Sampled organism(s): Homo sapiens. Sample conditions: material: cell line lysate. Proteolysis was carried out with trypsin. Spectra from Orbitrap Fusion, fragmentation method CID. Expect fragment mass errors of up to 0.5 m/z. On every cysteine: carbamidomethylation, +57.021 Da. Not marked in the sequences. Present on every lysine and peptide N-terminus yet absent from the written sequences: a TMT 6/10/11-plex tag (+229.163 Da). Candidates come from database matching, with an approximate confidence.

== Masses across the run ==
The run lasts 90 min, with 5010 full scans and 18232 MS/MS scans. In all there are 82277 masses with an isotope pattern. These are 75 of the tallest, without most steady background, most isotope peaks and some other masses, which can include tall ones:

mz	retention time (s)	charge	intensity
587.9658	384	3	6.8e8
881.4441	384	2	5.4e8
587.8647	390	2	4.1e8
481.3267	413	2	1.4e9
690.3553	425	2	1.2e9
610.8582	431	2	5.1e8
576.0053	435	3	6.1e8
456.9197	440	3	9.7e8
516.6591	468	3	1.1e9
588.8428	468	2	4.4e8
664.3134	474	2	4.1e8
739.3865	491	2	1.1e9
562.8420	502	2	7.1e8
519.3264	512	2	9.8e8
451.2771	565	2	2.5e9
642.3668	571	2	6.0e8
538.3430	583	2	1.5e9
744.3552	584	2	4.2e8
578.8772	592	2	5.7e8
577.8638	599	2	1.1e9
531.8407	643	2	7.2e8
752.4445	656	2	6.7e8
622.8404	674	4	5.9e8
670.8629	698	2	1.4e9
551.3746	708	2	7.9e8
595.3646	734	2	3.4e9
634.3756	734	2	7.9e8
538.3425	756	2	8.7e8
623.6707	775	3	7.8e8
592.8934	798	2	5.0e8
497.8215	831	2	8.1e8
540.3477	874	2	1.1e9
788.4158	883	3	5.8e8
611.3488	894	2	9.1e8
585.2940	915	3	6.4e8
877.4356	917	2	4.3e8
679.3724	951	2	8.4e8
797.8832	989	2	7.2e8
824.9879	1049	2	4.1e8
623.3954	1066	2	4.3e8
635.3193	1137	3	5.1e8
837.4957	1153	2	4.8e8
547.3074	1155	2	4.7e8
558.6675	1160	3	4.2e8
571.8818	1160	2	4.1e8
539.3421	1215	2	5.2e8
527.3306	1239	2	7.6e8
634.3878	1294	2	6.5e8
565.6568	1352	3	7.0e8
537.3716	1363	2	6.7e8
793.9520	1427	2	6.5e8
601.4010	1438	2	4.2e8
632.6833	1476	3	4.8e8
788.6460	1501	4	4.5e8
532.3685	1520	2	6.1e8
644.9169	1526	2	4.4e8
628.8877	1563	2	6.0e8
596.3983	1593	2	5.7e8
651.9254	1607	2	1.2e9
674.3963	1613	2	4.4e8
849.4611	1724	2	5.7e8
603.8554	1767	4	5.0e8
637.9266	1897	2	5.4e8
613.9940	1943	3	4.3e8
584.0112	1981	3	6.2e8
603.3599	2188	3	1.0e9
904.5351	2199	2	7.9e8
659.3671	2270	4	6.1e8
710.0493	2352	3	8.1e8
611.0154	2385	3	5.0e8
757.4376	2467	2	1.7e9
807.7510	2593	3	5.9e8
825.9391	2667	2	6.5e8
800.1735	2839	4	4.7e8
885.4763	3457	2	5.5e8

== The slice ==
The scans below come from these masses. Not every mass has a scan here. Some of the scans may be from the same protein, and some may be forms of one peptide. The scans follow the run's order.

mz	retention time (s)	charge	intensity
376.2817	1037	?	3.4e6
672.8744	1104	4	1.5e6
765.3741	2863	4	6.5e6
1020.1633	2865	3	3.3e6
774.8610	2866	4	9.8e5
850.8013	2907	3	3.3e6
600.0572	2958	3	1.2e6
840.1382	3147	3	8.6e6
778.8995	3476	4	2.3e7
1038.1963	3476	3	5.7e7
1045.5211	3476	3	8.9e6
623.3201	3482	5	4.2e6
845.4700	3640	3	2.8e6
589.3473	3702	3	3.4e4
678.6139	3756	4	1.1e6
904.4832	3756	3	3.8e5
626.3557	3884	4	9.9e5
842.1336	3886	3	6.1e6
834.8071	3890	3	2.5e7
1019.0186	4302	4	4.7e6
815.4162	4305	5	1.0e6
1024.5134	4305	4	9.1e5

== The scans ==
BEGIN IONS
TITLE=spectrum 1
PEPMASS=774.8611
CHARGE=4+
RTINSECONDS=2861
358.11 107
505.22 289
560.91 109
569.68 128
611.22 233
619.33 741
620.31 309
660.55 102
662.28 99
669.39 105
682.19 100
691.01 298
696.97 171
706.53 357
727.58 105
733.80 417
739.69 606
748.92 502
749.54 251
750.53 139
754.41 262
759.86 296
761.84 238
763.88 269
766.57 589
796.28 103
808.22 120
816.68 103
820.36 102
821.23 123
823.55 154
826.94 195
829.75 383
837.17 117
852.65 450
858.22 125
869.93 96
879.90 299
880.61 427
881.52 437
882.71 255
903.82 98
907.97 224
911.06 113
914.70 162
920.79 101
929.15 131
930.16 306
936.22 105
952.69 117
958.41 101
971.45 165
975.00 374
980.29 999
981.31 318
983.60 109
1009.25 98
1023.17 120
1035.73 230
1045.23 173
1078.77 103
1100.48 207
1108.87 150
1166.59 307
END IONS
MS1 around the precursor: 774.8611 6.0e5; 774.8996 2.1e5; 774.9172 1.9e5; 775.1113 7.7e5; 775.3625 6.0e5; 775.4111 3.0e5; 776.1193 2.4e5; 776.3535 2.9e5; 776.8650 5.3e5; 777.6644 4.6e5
Sequence: GAFNFDQETVINPETGEQIQSWYR and a calcium ion in place of two protons (+37.947 Da), position not fixed by the fragments
How sure: 0.90
From: Dipeptidyl peptidase 3 (DPP3, Q9NY33)
Assigned peaks: y4 at 611.22, y5 at 739.69, y6 at 852.65, y9 at 1166.59, y13^2 at 823.55, y14^2 at 879.90, y16^2 at 980.29, y18^2 at 1108.87, b2 at 358.11, b3 at 505.22, b4 at 619.33, b6 at 881.52, y12^2 or b5 at 766.57, b4 iso1 at 620.31, b6 iso1 at 882.71

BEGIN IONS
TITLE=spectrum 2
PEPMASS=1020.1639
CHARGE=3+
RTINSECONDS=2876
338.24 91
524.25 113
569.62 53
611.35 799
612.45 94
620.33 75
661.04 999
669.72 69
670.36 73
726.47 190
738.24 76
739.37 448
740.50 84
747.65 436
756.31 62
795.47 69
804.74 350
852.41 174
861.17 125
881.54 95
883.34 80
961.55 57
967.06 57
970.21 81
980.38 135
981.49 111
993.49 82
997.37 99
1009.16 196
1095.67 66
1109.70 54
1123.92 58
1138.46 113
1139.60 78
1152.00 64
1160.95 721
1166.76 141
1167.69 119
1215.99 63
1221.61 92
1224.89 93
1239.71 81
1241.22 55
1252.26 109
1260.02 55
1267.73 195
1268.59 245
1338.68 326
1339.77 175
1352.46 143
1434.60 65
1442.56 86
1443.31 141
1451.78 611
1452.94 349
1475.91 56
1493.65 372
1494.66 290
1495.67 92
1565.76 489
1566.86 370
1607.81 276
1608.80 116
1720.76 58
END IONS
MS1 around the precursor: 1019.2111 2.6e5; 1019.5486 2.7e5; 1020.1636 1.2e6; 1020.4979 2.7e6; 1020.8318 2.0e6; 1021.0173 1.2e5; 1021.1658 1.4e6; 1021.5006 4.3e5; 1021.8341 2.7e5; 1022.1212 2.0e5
Relative to scan 1, this peptide measures about 37.95 Da lighter. Shared peaks include scan 1's b6, y4, y5, y6 and y9. Shifted by that mass, divided by the ion's charge: scan 1's y13^2 to 804.74, y14^2 to 861.17.
Sequence: GAFNFDQETVINPETGEQIQSWYR
How sure: 0.99
From: Dipeptidyl peptidase 3 (DPP3, Q9NY33)
Assigned peaks: y2 at 338.24, y3 at 524.25, y4 at 611.35, y5 at 739.37, y6 at 852.41, y7 at 980.38, y8 at 1109.70, y9 at 1166.76, y10 at 1267.73, y12 at 1493.65, y12^2 at 747.65, y13 at 1607.81, y13^2 at 804.74, y14 at 1720.76, y14^2 at 861.17, b6 at 881.54, b8 at 1138.46, b9 at 1239.71, b9^2 at 620.33, b10 at 1338.68, b11 at 1451.78, b11^2 at 726.47, b12 at 1565.76, b19^2 at 1160.95, b20^2 at 1224.89, b23^2 at 1442.56, y13-H2O^2 at 795.47, b9-H2O at 1221.61, b22-H2O^2 at 1352.46, b21^2 or y21-H2O^2 at 1268.59, y4 iso1 at 612.45, y5 iso1 at 740.50, b8 iso1 at 1139.60, y9 iso1 at 1167.69, b10 iso1 at 1339.77, b11 iso1 at 1452.94, y12 iso1 at 1494.66, b12 iso1 at 1566.86, y13 iso1 at 1608.80

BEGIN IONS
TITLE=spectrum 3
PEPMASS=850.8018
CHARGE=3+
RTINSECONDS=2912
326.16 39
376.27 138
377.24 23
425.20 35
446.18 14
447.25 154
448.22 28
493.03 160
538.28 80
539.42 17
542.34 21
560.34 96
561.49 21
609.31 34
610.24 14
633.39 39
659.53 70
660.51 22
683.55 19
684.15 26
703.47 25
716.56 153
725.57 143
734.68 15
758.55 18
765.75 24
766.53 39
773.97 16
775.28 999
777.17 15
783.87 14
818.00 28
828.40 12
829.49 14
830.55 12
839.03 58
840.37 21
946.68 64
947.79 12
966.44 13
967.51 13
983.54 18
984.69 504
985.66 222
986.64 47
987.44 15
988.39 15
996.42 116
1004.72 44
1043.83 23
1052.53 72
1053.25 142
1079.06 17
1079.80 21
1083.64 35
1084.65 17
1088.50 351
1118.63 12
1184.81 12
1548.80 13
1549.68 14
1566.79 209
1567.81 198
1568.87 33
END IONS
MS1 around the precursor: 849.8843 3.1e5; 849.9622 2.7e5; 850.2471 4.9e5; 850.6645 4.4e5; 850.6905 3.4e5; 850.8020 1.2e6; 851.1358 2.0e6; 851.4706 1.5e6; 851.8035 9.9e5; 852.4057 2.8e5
Sequence: TW(diox)GADVINM(ox)TTVPEVVLAK
How sure: 0.80
From: S-methyl-5'-thioadenosine phosphorylase (MTAP, Q13126), if the peptide is right
Assigned peaks: y1 at 376.27, y2 at 447.25, y3 at 560.34, y4 at 659.53, y7 at 984.69, y7^2 at 493.03, y8 at 1083.64, y9 at 1184.81, b7 at 1004.72, b8 at 1118.63, b9^2 at 633.39, b10^2 at 684.15, b12 at 1566.79, b15^2 at 946.68, b16^2 at 996.42, b17^2 at 1052.53, b18^2 at 1088.50, b11-H2O^2 at 725.57, y1 iso1 at 377.24, y2 iso1 at 448.22, y3 iso1 at 561.49, y4 iso1 at 660.51, y7 iso1 at 985.66, y8 iso1 at 1084.65, b12 iso1 at 1567.81

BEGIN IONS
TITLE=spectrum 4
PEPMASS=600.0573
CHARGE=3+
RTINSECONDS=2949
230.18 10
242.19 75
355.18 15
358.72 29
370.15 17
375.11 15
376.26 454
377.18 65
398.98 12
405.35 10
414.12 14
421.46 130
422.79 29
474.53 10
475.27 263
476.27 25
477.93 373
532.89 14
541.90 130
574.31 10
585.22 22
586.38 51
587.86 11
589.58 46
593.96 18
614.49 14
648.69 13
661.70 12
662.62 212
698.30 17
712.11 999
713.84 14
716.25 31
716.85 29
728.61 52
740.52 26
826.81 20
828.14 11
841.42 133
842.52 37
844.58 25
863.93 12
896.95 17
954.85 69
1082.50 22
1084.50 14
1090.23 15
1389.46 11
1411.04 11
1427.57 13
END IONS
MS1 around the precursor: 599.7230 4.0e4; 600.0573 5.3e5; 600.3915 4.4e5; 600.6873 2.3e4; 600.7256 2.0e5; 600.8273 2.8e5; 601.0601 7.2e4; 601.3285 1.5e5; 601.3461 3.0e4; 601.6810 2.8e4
Sequence: VITANILQLQVK
How sure: 0.99
From: BPI fold-containing family B member 1 (BPIFB1, Q8TDL5)
Assigned peaks: y1 at 376.26, y2 at 475.27, y4 at 716.25, y4^2 at 358.72, y5 at 844.58, y5^2 at 422.79, b5 at 728.61, b6 at 841.42, b6^2 at 421.46, b7 at 954.85, b7^2 at 477.93, b8 at 1082.50, b8^2 at 541.90, b10^2 at 662.62, b11^2 at 712.11, b9-H2O^2 at 589.58, y1 iso1 at 377.18, y2 iso1 at 476.27, b6 iso1 at 842.52

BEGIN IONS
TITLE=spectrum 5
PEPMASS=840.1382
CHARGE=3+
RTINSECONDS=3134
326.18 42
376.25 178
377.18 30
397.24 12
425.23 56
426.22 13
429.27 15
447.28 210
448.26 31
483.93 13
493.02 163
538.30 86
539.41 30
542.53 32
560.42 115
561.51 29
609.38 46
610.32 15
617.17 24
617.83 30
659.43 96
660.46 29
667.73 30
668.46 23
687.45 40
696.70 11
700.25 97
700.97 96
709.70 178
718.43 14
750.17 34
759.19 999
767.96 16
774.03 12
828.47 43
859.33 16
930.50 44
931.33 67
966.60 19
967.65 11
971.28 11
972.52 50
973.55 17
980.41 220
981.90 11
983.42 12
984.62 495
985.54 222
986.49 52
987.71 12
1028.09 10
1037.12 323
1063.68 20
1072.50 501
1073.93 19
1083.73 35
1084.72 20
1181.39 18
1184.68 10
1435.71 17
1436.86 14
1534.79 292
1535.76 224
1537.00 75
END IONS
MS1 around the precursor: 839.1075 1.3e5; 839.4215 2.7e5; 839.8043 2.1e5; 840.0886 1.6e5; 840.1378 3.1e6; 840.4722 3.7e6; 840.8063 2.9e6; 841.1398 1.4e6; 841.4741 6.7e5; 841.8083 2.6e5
Sequence: TWGADVINM(ox)TTVPEVVLAK
How sure: 0.99
From: S-methyl-5'-thioadenosine phosphorylase (MTAP, Q13126)
Assigned peaks: y1 at 376.25, y2 at 447.28, y3 at 560.42, y4 at 659.43, y7 at 984.62, y7^2 at 493.02, y8 at 1083.73, b7 at 972.52, b10^2 at 667.73, b11 at 1435.71, b12 at 1534.79, b15^2 at 930.50, b16^2 at 980.41, b18^2 at 1072.50, b12-H2O^2 at 759.19, y1 iso1 at 377.18, y2 iso1 at 448.26, y3 iso1 at 561.51, y4 iso1 at 660.46, b7 iso1 at 973.55, y7 iso1 at 985.54, y8 iso1 at 1084.72, b11 iso1 at 1436.86, b12 iso1 at 1535.76

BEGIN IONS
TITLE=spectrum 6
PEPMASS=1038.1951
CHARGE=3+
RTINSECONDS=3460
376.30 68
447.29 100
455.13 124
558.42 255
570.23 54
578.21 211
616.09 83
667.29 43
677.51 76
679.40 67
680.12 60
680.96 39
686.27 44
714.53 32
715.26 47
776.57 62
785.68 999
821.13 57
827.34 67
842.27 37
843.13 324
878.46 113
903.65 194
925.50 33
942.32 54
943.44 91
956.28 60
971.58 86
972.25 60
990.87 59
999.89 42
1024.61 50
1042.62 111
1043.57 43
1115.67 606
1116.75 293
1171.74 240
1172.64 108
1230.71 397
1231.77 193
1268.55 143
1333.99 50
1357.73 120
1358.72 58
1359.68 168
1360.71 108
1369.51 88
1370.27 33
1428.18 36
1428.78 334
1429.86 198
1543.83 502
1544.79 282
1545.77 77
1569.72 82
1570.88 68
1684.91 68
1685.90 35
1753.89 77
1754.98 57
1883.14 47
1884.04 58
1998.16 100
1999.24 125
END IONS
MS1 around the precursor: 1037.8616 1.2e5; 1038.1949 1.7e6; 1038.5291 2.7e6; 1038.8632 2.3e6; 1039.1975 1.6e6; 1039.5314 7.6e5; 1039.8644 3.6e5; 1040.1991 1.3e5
Sequence: VWGNVGTVEWADPIEDPDPEVMAK
How sure: 0.99
From: Heterogeneous nuclear ribonucleoprotein Q (SYNCRIP, O60506)
Assigned peaks: y1 at 376.30, y2 at 447.29, y3 at 578.21, y4 at 677.51, y6 at 903.65, y8 at 1115.67, y8^2 at 558.42, y9 at 1230.71, y9^2 at 616.09, y10 at 1359.68, y12 at 1569.72, y12^2 at 785.68, y13 at 1684.91, y13^2 at 843.13, y14^2 at 878.46, y15^2 at 971.58, b7 at 943.44, b8 at 1042.62, b9 at 1171.74, b10 at 1357.73, b10^2 at 679.40, b11 at 1428.78, b12 at 1543.83, b13^2 at 821.13, b14 at 1753.89, b15 at 1883.14, b15^2 at 942.32, b16 at 1998.16, b21^2 at 1268.55, b23^2 at 1369.51, y12-H2O^2 at 776.57, b7-H2O at 925.50, b8-H2O at 1024.61, b8 iso1 at 1043.57, y8 iso1 at 1116.75, b9 iso1 at 1172.64, y9 iso1 at 1231.77, b10 iso1 at 1358.72, y10 iso1 at 1360.71, b11 iso1 at 1429.86, b12 iso1 at 1544.79, y12 iso1 at 1570.88, y13 iso1 at 1685.90, b14 iso1 at 1754.98, b15 iso1 at 1884.04, b16 iso1 at 1999.24

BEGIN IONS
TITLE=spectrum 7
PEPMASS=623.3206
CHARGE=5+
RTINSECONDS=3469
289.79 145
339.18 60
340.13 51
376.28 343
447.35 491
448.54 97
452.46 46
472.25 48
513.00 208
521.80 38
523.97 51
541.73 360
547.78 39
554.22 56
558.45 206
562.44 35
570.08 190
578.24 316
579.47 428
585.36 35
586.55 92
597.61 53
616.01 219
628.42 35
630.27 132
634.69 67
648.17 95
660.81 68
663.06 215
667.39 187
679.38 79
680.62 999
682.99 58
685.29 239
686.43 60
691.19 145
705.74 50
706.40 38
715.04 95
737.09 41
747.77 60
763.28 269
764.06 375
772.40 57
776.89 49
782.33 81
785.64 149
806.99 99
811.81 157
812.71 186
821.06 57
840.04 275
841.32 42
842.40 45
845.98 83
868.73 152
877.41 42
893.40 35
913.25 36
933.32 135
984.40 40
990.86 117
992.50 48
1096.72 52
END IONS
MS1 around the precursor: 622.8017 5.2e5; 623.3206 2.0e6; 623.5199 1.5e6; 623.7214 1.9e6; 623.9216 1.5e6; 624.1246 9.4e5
Same neutral mass as scan 6, at another charge and at about the same time. Recurring here: that scan's b13^2, y1, y2, y3, y8^2 and y9^2.
Sequence: VWGNVGTVEWADPIEDPDPEVMAK
How sure: 0.99
From: Heterogeneous nuclear ribonucleoprotein Q (SYNCRIP, O60506)
Assigned peaks: y1 at 376.28, y2 at 447.35, y3 at 578.24, y3^2 at 289.79, y4^2 at 339.18, y6^2 at 452.46, y8^2 at 558.45, y9^2 at 616.01, y10^2 at 680.62, y11^2 at 737.09, b6 at 842.40, b9^2 at 586.55, b11^2 at 715.04, b12^2 at 772.40, b13^2 at 821.06, b14-H2O^2 at 868.73, y12^2 or b5 at 785.64, y2 iso1 at 448.54

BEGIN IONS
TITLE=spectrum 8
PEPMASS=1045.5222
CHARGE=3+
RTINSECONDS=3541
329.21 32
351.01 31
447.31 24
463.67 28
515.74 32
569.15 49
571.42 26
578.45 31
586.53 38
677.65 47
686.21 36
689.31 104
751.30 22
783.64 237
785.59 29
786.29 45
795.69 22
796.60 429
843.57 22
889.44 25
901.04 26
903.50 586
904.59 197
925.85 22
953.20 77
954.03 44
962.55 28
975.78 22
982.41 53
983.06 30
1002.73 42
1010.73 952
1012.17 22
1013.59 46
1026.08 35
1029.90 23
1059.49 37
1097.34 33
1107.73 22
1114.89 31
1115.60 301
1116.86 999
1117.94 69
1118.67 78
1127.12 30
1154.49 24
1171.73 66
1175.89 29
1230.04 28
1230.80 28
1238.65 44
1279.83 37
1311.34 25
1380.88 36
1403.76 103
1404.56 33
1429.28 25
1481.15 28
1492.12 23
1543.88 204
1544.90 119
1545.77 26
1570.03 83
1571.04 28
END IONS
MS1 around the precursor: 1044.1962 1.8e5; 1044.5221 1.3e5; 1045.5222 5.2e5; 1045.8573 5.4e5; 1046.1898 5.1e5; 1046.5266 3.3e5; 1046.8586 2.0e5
Relative to scan 7, the neutral mass is about 21.98 Da heavier. Recurring here: scan 7's y2 and y3. Shifted by that mass, divided by the ion's charge: that scan's b12^2 to 783.64.
Sequence: VWGNVGTVEWADPIEDPDPEVMAK plus a sodium ion in place of a proton (+21.982 Da), site not determined
How sure: 0.90
From: Heterogeneous nuclear ribonucleoprotein Q (SYNCRIP, O60506)
Assigned peaks: y2 at 447.31, y3 at 578.45, y4 at 677.65, y6 at 903.50, y8 at 1115.60, y12 at 1570.03, y14^2 at 889.44, y19^2 at 1175.89, y23^2 at 1403.76, b1 at 329.21, b9 at 1171.73, b12^2 at 783.64, b15^2 at 953.20, b16^2 at 1010.73, b18^2 at 1116.86, y6 iso1 at 904.59, y12 iso1 at 1571.04

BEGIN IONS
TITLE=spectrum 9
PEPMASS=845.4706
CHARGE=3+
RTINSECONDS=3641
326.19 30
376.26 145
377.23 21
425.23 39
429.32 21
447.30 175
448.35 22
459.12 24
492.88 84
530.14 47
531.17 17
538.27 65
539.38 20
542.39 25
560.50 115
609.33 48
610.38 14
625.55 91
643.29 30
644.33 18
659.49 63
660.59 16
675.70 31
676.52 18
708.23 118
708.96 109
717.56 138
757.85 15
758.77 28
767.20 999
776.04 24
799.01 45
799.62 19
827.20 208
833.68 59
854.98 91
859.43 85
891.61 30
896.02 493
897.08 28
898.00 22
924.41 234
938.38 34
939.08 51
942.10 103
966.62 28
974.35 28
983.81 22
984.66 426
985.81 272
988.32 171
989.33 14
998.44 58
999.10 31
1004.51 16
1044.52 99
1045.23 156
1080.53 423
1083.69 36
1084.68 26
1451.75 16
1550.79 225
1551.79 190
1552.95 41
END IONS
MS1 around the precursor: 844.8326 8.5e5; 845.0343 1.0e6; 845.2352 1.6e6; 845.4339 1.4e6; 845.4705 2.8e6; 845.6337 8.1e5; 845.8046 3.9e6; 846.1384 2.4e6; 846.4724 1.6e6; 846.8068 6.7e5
Against scan 5, this peptide measures about 16.00 Da heavier. Shared peaks include scan 5's y1, y2, y3, y4, y7, y7^2 and y8. Shifted by that mass, divided by the ion's charge: that scan's b11 to 1451.75, b12 to 1550.79, b16^2 to 988.32, b18^2 to 1080.53.
Sequence: TW(diox)GADVINMTTVPEVVLAK
How sure: 0.80
From: S-methyl-5'-thioadenosine phosphorylase (MTAP, Q13126), if the peptide is right
Assigned peaks: y1 at 376.26, y2 at 447.30, y3 at 560.50, y4 at 659.49, y7 at 984.66, y7^2 at 492.88, y8 at 1083.69, y10^2 at 643.29, y11^2 at 708.96, b7 at 1004.51, b9^2 at 625.55, b11 at 1451.75, b12 at 1550.79, b12^2 at 776.04, b16^2 at 988.32, b17^2 at 1044.52, b18^2 at 1080.53, y2-H2O at 429.32, y7-H2O at 966.62, b11-H2O^2 at 717.56, b12-H2O^2 at 767.20, y1 iso1 at 377.23, y2 iso1 at 448.35, y4 iso1 at 660.59, y7 iso1 at 985.81, y8 iso1 at 1084.68, b12 iso1 at 1551.79

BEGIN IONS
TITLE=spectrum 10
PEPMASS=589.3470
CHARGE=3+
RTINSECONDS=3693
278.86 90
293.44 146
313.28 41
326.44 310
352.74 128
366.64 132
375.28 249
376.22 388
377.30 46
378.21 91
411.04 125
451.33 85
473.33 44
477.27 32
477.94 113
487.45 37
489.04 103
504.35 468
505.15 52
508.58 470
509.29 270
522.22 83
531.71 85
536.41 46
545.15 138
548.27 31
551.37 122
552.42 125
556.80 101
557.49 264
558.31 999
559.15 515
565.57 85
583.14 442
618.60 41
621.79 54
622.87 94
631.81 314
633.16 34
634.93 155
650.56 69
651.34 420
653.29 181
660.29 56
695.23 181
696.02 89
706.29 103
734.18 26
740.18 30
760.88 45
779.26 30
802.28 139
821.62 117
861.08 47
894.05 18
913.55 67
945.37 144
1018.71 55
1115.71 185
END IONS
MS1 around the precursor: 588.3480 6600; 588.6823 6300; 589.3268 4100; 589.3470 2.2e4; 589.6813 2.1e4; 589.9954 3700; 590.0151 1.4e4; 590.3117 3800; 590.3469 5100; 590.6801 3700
Sequence: CIESLIAVFQK
How sure: 0.70
From: Protein S100-A11 (S100A11, P31949), if the peptide is right
Assigned peaks: y1 at 376.22, y2 at 504.35, y3 at 651.34, y3^2 at 326.44, y5 at 821.62, y5^2 at 411.04, b6 at 945.37, b6^2 at 473.33, b7^2 at 508.58, b8 at 1115.71, b8^2 at 558.31, b9^2 at 631.81, b9-H2O^2 at 622.87, y1 iso1 at 377.30

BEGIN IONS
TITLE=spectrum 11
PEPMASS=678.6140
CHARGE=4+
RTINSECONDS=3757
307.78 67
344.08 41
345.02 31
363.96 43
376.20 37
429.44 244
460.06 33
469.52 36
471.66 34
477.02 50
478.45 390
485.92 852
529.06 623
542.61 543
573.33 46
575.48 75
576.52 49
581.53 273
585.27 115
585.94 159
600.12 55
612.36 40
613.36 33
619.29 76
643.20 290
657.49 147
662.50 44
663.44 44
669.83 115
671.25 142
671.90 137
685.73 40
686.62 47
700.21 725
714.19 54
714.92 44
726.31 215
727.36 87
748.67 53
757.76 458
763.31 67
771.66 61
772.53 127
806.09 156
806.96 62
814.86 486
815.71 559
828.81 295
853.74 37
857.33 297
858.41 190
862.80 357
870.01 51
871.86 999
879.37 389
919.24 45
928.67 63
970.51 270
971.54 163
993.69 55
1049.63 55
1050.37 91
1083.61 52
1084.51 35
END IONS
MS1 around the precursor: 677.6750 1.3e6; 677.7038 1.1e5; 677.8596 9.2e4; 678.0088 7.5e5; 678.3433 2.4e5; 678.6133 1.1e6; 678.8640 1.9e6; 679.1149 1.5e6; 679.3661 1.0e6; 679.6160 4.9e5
Sequence: DGPLNMILDDGGDLTN(deam)LIHTK
How sure: 0.85
From: Adenosylhomocysteinase (AHCY, P23526)
Assigned peaks: y1 at 376.20, y6^2 at 478.45, y7^2 at 529.06, y8^2 at 585.27, y9^2 at 643.20, y10^2 at 671.25, y11^2 at 700.21, y12^2 at 757.76, y13^2 at 814.86, y14^2 at 871.86, y14^3 at 581.53, y16^2 at 993.69, y17^2 at 1050.37, b4 at 612.36, b5 at 726.31, b6 at 857.33, b6^2 at 429.44, b7 at 970.51, b7^2 at 485.92, b8 at 1083.61, b10^2 at 657.49, b14^2 at 828.81, b15^2 at 879.37, b18^2 at 1049.63, y13-H2O^2 at 806.09, b6 iso1 at 858.41, b7 iso1 at 971.54, b8 iso1 at 1084.51

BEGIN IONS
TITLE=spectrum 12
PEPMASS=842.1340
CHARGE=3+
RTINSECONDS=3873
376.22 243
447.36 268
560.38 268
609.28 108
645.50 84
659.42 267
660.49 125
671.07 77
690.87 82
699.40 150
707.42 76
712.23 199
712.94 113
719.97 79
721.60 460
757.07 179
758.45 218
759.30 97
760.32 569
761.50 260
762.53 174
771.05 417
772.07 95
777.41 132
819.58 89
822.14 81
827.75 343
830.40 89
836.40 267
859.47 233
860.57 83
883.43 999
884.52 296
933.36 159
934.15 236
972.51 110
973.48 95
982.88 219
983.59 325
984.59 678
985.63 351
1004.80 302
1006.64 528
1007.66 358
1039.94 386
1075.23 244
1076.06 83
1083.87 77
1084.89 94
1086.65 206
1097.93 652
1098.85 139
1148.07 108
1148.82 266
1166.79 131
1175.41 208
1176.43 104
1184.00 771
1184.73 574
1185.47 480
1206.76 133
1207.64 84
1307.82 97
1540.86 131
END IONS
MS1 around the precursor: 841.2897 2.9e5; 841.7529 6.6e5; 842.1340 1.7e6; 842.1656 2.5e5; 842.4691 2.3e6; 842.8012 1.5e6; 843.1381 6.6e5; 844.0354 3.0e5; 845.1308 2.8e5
Sequence: no confident match

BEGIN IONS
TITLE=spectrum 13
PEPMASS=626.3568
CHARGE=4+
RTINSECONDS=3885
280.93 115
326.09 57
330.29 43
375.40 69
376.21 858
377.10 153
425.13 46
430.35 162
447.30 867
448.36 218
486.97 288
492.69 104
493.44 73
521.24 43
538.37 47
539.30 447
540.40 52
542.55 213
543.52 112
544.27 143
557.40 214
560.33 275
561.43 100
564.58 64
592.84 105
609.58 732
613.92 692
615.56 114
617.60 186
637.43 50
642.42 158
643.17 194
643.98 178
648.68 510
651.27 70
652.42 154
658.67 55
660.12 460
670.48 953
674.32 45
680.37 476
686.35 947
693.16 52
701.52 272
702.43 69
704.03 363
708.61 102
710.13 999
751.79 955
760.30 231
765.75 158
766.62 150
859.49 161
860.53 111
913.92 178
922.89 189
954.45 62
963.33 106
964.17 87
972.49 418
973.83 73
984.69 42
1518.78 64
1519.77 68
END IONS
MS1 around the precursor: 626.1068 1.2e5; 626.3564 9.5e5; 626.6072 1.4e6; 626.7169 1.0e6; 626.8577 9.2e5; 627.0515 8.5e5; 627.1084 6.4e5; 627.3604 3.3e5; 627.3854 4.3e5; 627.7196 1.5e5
Against scan 5, the neutral mass is about 15.99 Da lighter. Recurring here: that scan's b7, y1, y2, y3 and y7^2. Shifted by that mass, divided by the ion's charge: that scan's b10^2 to 660.12, b12 to 1518.78, b15^2 to 922.89.
Sequence: TWGADVINMTTVPEVVLAK
How sure: 0.99
From: S-methyl-5'-thioadenosine phosphorylase (MTAP, Q13126)
Assigned peaks: y1 at 376.21, y2 at 447.30, y3 at 560.33, y3^2 at 280.93, y4^2 at 330.29, y7^2 at 492.69, y8^2 at 542.55, y9^2 at 592.84, y10^2 at 643.17, y12^2 at 765.75, b5 at 760.30, b6 at 859.49, b7 at 972.49, b9^2 at 609.58, b10^2 at 660.12, b11^2 at 710.13, b12 at 1518.78, b15^2 at 922.89, y4-NH3 at 642.42, b7-H2O at 954.45, b11-H2O^2 at 701.52, b6^2 or y2-NH3 at 430.35, b15-H2O^2 or b15-NH3^2 at 913.92, y1 iso1 at 377.10, y2 iso1 at 448.36, y3 iso1 at 561.43, b6 iso1 at 860.53, b12 iso1 at 1519.77

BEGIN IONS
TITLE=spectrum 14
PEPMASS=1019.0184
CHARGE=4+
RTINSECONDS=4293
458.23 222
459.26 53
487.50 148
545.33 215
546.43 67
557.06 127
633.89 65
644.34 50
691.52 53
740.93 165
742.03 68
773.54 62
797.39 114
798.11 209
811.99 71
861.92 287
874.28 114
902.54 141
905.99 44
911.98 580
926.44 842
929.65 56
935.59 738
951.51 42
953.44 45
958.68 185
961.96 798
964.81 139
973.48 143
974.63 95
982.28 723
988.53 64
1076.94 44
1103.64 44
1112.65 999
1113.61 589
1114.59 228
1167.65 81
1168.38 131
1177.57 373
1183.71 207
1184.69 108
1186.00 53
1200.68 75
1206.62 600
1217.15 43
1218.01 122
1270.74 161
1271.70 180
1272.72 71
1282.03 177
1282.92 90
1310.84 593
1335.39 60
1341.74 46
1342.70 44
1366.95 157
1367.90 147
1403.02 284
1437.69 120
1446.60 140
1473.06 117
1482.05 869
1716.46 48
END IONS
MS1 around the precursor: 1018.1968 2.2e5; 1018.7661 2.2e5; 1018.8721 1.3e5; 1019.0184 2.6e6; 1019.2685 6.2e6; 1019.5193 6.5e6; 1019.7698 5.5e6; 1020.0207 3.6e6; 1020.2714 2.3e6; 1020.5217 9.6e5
Sequence: FHSGWEPPVDVLQEAPWEVEGLASAPIEEVSPVSR
How sure: 0.99
From: Epidermal growth factor receptor kinase substrate 8-like protein 2 (EPS8L2, Q9H6S3)
Assigned peaks: y4 at 458.23, y5 at 545.33, y6 at 644.34, y7 at 773.54, y8 at 902.54, y10 at 1112.65, y10^2 at 557.06, y11 at 1183.71, y12 at 1270.74, y13 at 1341.74, y20^2 at 1076.94, b6 at 973.48, b6^2 at 487.50, b9^2 at 633.89, b10^2 at 691.52, b11^2 at 740.93, b12^2 at 797.39, b15^2 at 961.96, b19^2 at 1217.15, b20^2 at 1282.03, b22^2 at 1366.95, b8 or b18^2 at 1167.65, y4 iso1 at 459.26, y5 iso1 at 546.43, b6 iso1 at 974.63, y10 iso1 at 1113.61, y11 iso1 at 1184.69, y13 iso1 at 1342.70

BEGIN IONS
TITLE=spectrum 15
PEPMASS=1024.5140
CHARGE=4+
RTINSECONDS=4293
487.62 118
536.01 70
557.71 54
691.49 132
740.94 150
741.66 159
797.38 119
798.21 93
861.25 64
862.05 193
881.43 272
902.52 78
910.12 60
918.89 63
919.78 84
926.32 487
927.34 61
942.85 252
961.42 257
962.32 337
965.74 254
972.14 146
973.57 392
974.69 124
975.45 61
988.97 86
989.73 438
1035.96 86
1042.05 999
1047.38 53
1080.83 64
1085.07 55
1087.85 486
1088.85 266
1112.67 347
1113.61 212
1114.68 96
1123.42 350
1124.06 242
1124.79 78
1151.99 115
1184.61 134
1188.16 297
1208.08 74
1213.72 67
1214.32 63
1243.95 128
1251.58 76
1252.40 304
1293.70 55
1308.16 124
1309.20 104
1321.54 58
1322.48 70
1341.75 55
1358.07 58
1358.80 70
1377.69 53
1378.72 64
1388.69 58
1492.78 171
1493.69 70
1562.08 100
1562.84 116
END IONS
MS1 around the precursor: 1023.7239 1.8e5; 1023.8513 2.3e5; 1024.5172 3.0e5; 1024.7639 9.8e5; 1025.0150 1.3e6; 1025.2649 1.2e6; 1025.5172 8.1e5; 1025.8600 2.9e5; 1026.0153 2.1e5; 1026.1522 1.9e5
Sequence: FHSGWEPPVDVLQEAPWEVEGLASAPIEEVSPVSR with a sodium ion in place of a proton (+21.982 Da) (unlocalised)
How sure: 0.40
From: Epidermal growth factor receptor kinase substrate 8-like protein 2 (EPS8L2, Q9H6S3), if the peptide is right
Assigned peaks: y8 at 902.52, y10 at 1112.67, y13 at 1341.75, y17^2 at 881.43, y20^2 at 1087.85, y21^2 at 1123.42, y23^2 at 1251.58, y24^2 at 1308.16, y25^2 at 1358.07, y29^2 at 1562.08, b6 at 973.57, b6^2 at 487.62, b7^2 at 536.01, b10^2 at 691.49, b11^2 at 740.94, b12^2 at 797.38, b14^2 at 926.32, b15^2 at 961.42, b22^2 at 1377.69, b19-H2O^2 at 1208.08, b6 iso1 at 974.69, y10 iso1 at 1113.61

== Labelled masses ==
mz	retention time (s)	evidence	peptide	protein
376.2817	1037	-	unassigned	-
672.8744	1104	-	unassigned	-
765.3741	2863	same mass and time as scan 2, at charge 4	GAFNFDQETVINPETGEQIQSWYR	DPP3
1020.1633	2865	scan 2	GAFNFDQETVINPETGEQIQSWYR	DPP3
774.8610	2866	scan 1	GAFNFDQETVINPETGEQIQSWYR with a calcium ion in place of two protons (+37.947 Da) (unlocalised)	DPP3
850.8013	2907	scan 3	TW(diox)GADVINM(ox)TTVPEVVLAK (uncertain)	MTAP, if the peptide is right
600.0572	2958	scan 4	VITANILQLQVK	BPIFB1
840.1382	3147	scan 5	TWGADVINM(ox)TTVPEVVLAK	MTAP
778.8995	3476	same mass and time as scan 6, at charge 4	VWGNVGTVEWADPIEDPDPEVMAK	SYNCRIP
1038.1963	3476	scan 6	VWGNVGTVEWADPIEDPDPEVMAK	SYNCRIP
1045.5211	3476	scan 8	VWGNVGTVEWADPIEDPDPEVMAK plus a sodium ion in place of a proton (+21.982 Da), site not determined	SYNCRIP
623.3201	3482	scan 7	VWGNVGTVEWADPIEDPDPEVMAK	SYNCRIP
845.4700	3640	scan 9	TW(diox)GADVINMTTVPEVVLAK (uncertain)	MTAP, if the peptide is right
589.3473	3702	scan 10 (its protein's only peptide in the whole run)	CIESLIAVFQK (uncertain)	S100A11, if the peptide is right (rests on one peptide)
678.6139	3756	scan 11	DGPLNMILDDGGDLTN(deam)LIHTK	AHCY
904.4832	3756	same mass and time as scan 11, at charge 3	DGPLNMILDDGGDLTN(deam)LIHTK	AHCY
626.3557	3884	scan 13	TWGADVINMTTVPEVVLAK	MTAP
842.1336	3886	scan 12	unassigned	-
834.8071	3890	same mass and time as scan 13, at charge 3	TWGADVINMTTVPEVVLAK	MTAP
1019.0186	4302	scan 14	FHSGWEPPVDVLQEAPWEVEGLASAPIEEVSPVSR	EPS8L2
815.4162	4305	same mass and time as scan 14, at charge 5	FHSGWEPPVDVLQEAPWEVEGLASAPIEEVSPVSR	EPS8L2
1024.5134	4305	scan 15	FHSGWEPPVDVLQEAPWEVEGLASAPIEEVSPVSR, carrying a sodium ion in place of a proton (+21.982 Da) at an undetermined site (only a guess)	EPS8L2, if the peptide is right